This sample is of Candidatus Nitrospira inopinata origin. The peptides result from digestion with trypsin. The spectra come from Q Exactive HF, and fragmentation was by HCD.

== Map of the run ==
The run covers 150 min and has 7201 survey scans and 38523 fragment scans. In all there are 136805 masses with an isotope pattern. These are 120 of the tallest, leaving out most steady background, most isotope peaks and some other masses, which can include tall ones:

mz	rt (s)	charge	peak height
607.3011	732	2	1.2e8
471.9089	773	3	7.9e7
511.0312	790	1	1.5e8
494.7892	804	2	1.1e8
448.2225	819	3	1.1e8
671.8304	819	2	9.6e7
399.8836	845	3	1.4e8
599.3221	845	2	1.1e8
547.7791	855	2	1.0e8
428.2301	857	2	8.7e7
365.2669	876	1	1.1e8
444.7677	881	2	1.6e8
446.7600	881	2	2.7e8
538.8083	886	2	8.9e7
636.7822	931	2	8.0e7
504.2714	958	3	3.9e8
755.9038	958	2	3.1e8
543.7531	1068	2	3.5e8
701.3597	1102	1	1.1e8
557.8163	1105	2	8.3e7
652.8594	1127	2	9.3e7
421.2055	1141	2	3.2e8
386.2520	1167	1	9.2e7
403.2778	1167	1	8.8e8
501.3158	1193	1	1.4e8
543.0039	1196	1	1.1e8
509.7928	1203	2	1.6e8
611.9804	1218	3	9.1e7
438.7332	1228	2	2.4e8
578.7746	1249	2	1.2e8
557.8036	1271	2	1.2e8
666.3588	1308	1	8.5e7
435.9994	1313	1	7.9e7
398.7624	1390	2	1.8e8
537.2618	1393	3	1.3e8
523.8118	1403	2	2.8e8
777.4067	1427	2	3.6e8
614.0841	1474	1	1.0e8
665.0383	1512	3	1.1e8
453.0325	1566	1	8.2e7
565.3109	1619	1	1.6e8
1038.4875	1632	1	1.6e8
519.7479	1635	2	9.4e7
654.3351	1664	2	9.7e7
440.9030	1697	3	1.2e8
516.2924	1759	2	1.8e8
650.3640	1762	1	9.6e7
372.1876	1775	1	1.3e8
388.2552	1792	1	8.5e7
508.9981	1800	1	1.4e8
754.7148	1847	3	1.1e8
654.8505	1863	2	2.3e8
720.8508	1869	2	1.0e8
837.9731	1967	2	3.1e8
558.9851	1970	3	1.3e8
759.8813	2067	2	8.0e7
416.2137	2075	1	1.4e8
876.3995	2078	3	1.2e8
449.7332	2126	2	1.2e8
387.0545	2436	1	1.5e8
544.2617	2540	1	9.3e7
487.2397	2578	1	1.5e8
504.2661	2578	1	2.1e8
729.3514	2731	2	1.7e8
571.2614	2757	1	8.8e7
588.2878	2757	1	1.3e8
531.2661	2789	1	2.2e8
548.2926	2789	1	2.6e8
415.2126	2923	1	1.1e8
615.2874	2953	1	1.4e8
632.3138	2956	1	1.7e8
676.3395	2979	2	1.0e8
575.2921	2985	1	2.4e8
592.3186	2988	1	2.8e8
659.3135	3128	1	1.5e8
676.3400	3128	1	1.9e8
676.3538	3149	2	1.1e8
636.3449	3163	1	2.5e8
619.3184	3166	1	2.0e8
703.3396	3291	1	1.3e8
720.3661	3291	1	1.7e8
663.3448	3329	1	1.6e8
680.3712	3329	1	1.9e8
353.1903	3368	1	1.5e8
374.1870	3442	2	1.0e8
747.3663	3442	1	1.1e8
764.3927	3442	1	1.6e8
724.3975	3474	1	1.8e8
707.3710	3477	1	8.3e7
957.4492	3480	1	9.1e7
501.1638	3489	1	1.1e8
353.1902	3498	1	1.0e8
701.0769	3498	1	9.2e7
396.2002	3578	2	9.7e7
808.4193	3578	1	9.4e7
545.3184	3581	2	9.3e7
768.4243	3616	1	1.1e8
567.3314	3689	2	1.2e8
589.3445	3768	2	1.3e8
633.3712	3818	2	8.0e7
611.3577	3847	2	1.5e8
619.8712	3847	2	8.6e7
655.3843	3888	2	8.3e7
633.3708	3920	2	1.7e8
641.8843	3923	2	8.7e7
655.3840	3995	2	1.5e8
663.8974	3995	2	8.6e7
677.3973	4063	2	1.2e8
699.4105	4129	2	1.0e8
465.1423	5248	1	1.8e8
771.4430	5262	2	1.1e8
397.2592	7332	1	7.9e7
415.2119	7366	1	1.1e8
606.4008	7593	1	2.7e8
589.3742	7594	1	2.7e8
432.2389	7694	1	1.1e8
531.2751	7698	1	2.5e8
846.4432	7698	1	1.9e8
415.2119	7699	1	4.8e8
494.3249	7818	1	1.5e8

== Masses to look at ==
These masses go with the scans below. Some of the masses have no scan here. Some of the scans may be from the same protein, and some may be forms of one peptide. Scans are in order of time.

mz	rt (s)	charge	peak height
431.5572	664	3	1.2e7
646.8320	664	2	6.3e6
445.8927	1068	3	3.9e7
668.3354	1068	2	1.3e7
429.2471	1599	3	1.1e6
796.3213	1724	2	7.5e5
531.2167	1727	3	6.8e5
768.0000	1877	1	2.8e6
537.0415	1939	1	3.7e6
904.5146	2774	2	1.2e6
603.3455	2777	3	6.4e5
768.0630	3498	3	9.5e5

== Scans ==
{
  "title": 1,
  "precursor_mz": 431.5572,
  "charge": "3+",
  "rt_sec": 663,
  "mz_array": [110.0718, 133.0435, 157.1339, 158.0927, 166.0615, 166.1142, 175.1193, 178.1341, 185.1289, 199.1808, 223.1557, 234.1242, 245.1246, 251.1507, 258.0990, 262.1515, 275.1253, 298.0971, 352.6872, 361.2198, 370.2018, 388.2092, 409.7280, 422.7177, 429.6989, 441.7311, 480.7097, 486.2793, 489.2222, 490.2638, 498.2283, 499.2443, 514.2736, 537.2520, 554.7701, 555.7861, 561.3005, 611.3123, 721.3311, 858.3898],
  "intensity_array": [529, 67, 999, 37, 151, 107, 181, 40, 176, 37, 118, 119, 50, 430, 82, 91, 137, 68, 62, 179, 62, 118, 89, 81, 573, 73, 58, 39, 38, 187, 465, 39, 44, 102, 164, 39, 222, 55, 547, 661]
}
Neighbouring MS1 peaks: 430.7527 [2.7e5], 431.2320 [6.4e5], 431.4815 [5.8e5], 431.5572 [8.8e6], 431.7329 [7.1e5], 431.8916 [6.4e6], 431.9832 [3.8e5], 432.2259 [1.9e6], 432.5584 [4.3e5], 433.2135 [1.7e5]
ID: AILHHC[Carbamidomethyl]AEVSR
Probability: 99%
Protein: Metal-binding protein SmbP (NITINOP_0725, A0A0S4KTK0, Candidatus Nitrospira)
Interpreted peaks:
a2	157.1339
y7	858.3898
y7^2	429.6989
y6	721.3311
imm H	110.0718
y8^2	498.2283
int(LH)	251.1507
y5	561.3005
y4	490.2638
y1	175.1193
y3	361.2198
b2	185.1289
y9^2	554.7701
int(HH)	275.1253
int(LHH)	388.2092
int(LH-CO)	223.1557
y2	262.1515
int(HC[Carbamidomethyl])	298.0971
imm C(cam)	133.0435
y10^2	611.3123
y2-NH3	245.1246
y8-H2O^2	489.2222
y1-NH3	158.0927

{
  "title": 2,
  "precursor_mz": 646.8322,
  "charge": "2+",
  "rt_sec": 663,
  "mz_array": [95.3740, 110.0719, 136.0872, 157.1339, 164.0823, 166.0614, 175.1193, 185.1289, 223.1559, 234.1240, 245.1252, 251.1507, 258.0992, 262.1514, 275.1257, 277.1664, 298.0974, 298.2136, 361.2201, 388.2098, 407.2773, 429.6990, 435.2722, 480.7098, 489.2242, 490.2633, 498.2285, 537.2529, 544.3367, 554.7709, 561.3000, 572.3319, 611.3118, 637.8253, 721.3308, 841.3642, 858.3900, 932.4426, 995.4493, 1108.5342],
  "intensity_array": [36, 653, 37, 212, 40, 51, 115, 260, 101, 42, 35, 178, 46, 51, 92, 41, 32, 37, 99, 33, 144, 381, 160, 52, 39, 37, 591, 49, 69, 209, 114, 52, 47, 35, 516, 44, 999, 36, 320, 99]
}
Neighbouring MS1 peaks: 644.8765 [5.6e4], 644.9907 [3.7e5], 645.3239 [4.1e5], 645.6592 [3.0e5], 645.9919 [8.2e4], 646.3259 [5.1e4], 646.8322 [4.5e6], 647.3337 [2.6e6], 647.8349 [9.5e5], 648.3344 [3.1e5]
The same neutral mass as scan 1, in a different charge state and at about the same time. Recurring here: scan 1's y4, y5, y6, y7, y7^2, y8^2, y9^2 and y10^2.
ID: AILHHC[Carbamidomethyl]AEVSR
Probability: 99%
Protein: Metal-binding protein SmbP (NITINOP_0725, A0A0S4KTK0, Candidatus Nitrospira)
Interpreted peaks:
y7	858.3900
imm H	110.0719
y8^2	498.2285
y6	721.3308
y7^2	429.6990
y8	995.4493
b2	185.1289
a2	157.1339
y9^2	554.7709
int(LH)	251.1507
b4	435.2722
a4	407.2773
y1	175.1193
y5	561.3000
int(LH-CO)	223.1559
y9	1108.5342
y3	361.2201
int(HH)	275.1257
a5	544.3367
b5	572.3319
y2	262.1514
y10^2	611.3118
y7-NH3	841.3642
y8-H2O^2	489.2242
b3	298.2136
y4	490.2633
b8	932.4426
y2-NH3	245.1252
p-H2O^2	637.8253
int(LHH)	388.2098
int(HC[Carbamidomethyl])	298.0974

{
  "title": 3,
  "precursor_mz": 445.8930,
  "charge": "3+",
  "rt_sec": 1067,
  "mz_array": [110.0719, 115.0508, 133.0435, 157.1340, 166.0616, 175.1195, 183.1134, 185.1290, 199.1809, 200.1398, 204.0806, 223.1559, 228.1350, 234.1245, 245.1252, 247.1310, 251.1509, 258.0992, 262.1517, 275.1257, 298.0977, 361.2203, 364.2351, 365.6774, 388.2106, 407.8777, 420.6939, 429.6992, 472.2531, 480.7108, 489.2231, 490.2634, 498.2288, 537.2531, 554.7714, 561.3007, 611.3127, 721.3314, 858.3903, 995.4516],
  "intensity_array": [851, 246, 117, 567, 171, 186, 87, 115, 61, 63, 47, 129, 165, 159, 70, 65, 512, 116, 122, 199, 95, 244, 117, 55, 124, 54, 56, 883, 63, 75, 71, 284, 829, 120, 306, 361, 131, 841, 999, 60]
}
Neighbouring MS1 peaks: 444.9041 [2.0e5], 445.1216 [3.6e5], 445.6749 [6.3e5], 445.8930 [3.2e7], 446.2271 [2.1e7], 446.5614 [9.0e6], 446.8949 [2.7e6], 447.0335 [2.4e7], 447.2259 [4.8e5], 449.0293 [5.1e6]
Relative to scan 2, the neutral mass is about 43.01 Da heavier. Shared peaks include that scan's y5, y6, y7, y7^2, y8, y8^2, y9^2 and y10^2. Moved by the same mass: that scan's b2 to 228.1350.
ID: [Carbamyl]-AILHHC[Carbamidomethyl]AEVSR
Probability: 85%
Protein: Metal-binding protein SmbP (NITINOP_0725, A0A0S4KTK0, Candidatus Nitrospira)
Interpreted peaks:
y7	858.3903
y7^2	429.6992
imm H	110.0719
y6	721.3314
y8^2	498.2288
int(LH)	251.1509
y5	561.3007
y9^2	554.7714
y4	490.2634
b1	115.0508
y3	361.2203
int(HH)	275.1257
y1	175.1195
b2	228.1350
y10^2	611.3127
int(LH-CO)	223.1559
int(LHH)	388.2106
y2	262.1517
int(ILH)	364.2351
imm C(cam)	133.0435
int(HC[Carbamidomethyl])	298.0977
y8-H2O^2	489.2231
y2-NH3	245.1252
int(HH-CO)	247.1310
y4-H2O	472.2531
a2	200.1398
y8	995.4516
y7-H2O^2	420.6939
y10^3	407.8777

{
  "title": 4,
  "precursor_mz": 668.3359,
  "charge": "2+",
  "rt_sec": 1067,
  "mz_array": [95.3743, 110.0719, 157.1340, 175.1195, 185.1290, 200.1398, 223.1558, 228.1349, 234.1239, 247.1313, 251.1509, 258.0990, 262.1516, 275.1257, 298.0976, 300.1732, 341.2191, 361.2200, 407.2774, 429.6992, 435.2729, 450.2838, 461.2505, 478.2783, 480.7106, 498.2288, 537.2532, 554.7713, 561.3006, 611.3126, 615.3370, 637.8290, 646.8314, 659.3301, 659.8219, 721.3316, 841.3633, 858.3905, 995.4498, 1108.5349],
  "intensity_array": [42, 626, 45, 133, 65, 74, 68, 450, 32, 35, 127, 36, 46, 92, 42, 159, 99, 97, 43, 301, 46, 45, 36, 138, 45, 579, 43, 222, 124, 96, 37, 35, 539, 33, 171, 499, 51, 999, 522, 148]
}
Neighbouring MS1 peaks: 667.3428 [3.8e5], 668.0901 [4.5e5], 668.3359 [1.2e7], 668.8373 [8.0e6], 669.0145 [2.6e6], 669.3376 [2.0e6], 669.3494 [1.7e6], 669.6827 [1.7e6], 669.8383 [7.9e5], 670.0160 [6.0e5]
Same neutral mass as scan 3, at another charge and at about the same time. Shared peaks include that scan's y5, y6, y7, y7^2, y8, y8^2, y9^2 and y10^2.
ID: [Carbamyl]-AILHHC[Carbamidomethyl]AEVSR
Probability: 85%
Protein: Metal-binding protein SmbP (NITINOP_0725, A0A0S4KTK0, Candidatus Nitrospira)
Interpreted peaks:
y7	858.3905
imm H	110.0719
y8^2	498.2288
y8	995.4498
y6	721.3316
b2	228.1349
y7^2	429.6992
y9^2	554.7713
p-NH3^2	659.8219
y9	1108.5349
b4	478.2783
y1	175.1195
int(LH)	251.1509
y5	561.3006
b3	341.2191
y3	361.2200
y10^2	611.3126
int(HH)	275.1257
a2	200.1398
int(LH-CO)	223.1558
y7-NH3	841.3633
y2	262.1516
a4	450.2838
int(HC[Carbamidomethyl])	298.0976
b5	615.3370
int(HH-CO)	247.1313
p-H2O^2	659.3301

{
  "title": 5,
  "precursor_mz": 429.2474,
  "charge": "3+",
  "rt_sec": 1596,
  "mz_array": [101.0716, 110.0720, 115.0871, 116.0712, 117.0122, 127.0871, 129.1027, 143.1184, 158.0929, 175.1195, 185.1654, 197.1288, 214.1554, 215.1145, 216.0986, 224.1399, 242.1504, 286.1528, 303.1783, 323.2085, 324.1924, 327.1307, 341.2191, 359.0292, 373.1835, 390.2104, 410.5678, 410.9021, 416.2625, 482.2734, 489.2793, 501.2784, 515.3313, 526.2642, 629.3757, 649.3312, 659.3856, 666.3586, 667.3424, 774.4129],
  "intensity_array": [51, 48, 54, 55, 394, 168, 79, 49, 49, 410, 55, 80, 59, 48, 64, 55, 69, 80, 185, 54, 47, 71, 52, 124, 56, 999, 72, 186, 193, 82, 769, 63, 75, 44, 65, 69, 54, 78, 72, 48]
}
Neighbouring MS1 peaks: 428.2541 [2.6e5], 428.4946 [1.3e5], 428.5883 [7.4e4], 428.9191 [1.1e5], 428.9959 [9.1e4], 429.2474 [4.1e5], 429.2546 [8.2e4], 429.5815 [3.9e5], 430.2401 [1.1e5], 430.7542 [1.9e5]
ID: no reliable match

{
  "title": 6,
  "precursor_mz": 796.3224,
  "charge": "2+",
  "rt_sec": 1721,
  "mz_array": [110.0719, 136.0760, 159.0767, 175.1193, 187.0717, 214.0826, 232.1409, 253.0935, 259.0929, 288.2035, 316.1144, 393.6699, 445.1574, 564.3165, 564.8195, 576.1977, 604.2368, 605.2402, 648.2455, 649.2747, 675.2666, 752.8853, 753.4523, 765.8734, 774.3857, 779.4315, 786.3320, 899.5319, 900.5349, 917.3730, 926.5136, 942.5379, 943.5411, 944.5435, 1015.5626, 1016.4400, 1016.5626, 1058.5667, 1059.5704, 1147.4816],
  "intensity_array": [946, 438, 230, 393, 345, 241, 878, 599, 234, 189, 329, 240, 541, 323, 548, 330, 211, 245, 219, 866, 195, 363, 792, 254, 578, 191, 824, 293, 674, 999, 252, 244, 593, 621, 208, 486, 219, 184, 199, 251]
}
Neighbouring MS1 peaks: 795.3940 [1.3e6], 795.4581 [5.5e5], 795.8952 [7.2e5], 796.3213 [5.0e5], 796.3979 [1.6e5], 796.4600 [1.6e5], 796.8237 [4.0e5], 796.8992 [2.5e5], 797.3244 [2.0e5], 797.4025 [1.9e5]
ID: DAEEMVMHGGMGDGR
Probability: 99%
Protein: Metal-binding protein SmbP (NITINOP_0725, A0A0S4KTK0, Candidatus Nitrospira)
Interpreted peaks:
y9	917.3730
imm H	110.0719
y2	232.1409
y7	649.2747
y8	786.3320
b4	445.1574
y10	1016.4400
y1	175.1193
b2	187.0717
b5	576.1977
b3	316.1144
y11	1147.4816
y8^2	393.6699
int(EE)	259.0929
a2	159.0767
b6	675.2666

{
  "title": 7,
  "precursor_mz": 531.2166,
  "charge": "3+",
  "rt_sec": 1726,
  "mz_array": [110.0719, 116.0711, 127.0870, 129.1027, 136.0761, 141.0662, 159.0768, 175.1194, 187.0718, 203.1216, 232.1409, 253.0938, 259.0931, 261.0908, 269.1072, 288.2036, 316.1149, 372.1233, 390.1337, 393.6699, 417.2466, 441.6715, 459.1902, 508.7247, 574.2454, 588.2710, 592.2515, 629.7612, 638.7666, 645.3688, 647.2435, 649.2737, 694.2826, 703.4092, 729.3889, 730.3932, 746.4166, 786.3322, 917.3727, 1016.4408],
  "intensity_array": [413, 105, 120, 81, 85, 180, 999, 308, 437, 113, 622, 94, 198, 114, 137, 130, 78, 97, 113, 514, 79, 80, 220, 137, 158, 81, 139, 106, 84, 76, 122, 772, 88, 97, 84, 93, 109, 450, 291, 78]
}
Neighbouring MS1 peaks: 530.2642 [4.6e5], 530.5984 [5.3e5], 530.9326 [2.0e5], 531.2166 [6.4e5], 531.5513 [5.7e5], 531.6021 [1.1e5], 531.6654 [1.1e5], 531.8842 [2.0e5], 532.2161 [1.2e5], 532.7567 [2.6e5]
Same neutral mass as scan 6, in a different charge state and at about the same time. Recurring here: that scan's b3, y1, y2, y7, y8, y8^2, y9 and y10.
ID: DAEEMVMHGGMGDGR
Probability: 99%
Protein: Metal-binding protein SmbP (NITINOP_0725, A0A0S4KTK0, Candidatus Nitrospira)
Interpreted peaks:
a2	159.0768
y7	649.2737
y2	232.1409
y8^2	393.6699
y8	786.3322
b2	187.0718
imm H	110.0719
y1	175.1194
y9	917.3727
y9^2	459.1902
int(EE)	259.0931
y11^2	574.2454
y6	592.2515
y10^2	508.7247
int(MH)	269.1072
int(EM)	261.0908
int(EEM)	390.1337
y12-H2O^2	629.7612
int(EEM-H2O)	372.1233
y13-H2O^2	694.2826
y12^2	638.7666
b3	316.1149
y10	1016.4408

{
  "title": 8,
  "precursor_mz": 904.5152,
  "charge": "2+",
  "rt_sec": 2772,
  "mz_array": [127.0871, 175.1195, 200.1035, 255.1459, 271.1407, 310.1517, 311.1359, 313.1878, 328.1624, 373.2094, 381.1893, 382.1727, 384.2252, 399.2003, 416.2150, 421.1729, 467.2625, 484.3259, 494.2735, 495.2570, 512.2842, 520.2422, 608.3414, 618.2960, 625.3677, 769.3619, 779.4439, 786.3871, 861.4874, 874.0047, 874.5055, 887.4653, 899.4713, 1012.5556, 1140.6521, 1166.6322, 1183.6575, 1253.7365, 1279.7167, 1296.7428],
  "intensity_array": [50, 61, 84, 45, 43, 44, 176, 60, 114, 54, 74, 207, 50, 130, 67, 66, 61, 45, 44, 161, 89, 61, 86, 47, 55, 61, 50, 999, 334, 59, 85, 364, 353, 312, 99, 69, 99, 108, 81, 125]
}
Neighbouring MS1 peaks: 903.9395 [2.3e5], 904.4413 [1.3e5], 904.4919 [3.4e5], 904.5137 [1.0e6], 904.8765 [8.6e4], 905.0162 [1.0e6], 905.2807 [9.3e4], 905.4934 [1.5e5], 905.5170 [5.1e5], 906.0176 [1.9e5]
ID: QAQAILK[Carbamyl]LLPAGNSQGR
Probability: 90%
Protein: Metal-binding protein SmbP (NITINOP_0725, A0A0S4KTK0, Candidatus Nitrospira)
Interpreted peaks:
y8	786.3871
y9	899.4713
y10	1012.5556
b4-NH3	382.1727
b3-NH3	311.1359
b5-NH3	495.2570
b4	399.2003
y12	1296.7428
b3	328.1624
y11	1183.6575
b5	512.2842
b6-NH3	608.3414
b2	200.1035
y12-NH3	1279.7167
b4-H2O	381.1893
y11-NH3	1166.6322
y1	175.1195
y8-NH3	769.3619
int(QAI)	313.1878
b6	625.3677
b7-NH3	779.4439
int(AQAI)	384.2252
y6	618.2960
b3-H2O	310.1517
b5-H2O	494.2735
int(AQA)	271.1407

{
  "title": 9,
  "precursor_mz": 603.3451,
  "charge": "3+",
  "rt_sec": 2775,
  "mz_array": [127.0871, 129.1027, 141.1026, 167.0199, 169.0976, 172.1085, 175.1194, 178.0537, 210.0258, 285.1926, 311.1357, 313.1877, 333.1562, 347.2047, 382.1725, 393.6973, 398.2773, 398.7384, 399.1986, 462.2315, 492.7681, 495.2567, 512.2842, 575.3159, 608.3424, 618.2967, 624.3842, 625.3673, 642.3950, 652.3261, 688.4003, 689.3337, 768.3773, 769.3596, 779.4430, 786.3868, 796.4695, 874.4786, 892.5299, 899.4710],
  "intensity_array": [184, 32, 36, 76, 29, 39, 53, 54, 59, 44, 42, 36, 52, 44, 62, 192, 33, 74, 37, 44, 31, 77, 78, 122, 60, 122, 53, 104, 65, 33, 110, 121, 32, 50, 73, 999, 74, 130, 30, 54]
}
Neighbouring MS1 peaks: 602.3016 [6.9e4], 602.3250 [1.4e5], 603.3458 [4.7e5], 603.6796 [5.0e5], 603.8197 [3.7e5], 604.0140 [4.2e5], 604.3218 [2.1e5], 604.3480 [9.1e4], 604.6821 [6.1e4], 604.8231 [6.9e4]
Same neutral mass as scan 8, at another charge and at about the same time. The peaks in common include that scan's b4, b5, b6, y1, y6, y8 and y9.
ID: QAQAILK[Carbamyl]LLPAGNSQGR
Probability: 90%
Protein: Metal-binding protein SmbP (NITINOP_0725, A0A0S4KTK0, Candidatus Nitrospira)
Interpreted peaks:
y8	786.3868
y8^2	393.6973
y6	618.2967
y7	689.3337
b6	625.3673
b5	512.2842
b5-NH3	495.2567
b7	796.4695
b7^2	398.7384
b7-NH3	779.4430
b4-NH3	382.1725
b6-NH3	608.3424
y9	899.4710
y1	175.1194
b12^2	624.3842
y8-NH3	769.3596
int(LK[Carbamyl])	285.1926
b3-NH3	311.1357
a2	172.1085
b4	399.1986
int(PA-CO)	141.1026
int(QAI)	313.1877
int(ILK[Carbamyl])	398.2773
y8-H2O	768.3773
b8-NH3	892.5299
int(PA)	169.0976

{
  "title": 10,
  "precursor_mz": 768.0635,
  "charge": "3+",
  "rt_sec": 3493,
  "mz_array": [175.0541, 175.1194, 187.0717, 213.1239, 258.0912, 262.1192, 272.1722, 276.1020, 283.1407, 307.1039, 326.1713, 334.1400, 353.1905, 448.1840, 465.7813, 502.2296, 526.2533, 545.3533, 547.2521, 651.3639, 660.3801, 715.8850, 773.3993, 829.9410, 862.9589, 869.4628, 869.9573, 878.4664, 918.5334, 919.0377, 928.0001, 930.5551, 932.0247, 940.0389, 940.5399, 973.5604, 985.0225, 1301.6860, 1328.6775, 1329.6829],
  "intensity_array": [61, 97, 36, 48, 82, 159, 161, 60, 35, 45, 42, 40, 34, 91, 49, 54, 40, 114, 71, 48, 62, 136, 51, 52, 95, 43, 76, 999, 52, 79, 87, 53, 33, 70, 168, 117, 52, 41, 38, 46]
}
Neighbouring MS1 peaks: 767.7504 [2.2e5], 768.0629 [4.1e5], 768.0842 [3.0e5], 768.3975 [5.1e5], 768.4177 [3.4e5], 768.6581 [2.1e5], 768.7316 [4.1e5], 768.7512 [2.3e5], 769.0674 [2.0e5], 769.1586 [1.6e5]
ID: ADFNVPLDEALQITDDTRIR
Probability: 99%
Protein: Phosphoglycerate kinase (pgk, A0A0S4L274, Candidatus Nitrospira)
Interpreted peaks:
y15^2	878.4664
int(FN)	262.1192
y12^2	715.8850
y4	545.3533
y1	175.1194
b4	448.1840
y16^2	928.0001
y15-NH3^2	869.9573
b5	547.2521
y5	660.3801
y17^2	985.0225
y14^2	829.9410
y13^2	773.3993
y11^2	651.3639
y15-H2O^2	869.4628
int(PLD)	326.1713
b3	334.1400
int(PLDEA)	526.2533
b2	187.0717

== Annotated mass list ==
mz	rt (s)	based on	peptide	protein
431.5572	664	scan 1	AILHHC[Carbamidomethyl]AEVSR	Metal-binding protein SmbP (A0A0S4KTK0)
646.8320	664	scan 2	AILHHC[Carbamidomethyl]AEVSR	Metal-binding protein SmbP (A0A0S4KTK0)
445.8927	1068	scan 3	[Carbamyl]-AILHHC[Carbamidomethyl]AEVSR	Metal-binding protein SmbP (A0A0S4KTK0)
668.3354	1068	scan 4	[Carbamyl]-AILHHC[Carbamidomethyl]AEVSR	Metal-binding protein SmbP (A0A0S4KTK0)
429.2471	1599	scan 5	not assigned	-
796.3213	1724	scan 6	DAEEMVMHGGMGDGR	Metal-binding protein SmbP (A0A0S4KTK0)
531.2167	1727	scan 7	DAEEMVMHGGMGDGR	Metal-binding protein SmbP (A0A0S4KTK0)
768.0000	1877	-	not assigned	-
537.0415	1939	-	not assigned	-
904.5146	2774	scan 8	QAQAILK[Carbamyl]LLPAGNSQGR	Metal-binding protein SmbP (A0A0S4KTK0)
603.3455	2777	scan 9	QAQAILK[Carbamyl]LLPAGNSQGR	Metal-binding protein SmbP (A0A0S4KTK0)
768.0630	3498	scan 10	ADFNVPLDEALQITDDTRIR	pgk

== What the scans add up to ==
- Scans 1, 2, 3, 4, 6, 7, 8 and 9: 3 peptides of Metal-binding protein SmbP (NITINOP_0725, A0A0S4KTK0, Candidatus Nitrospira). These scans cover residues 44-86 of its 140 residues.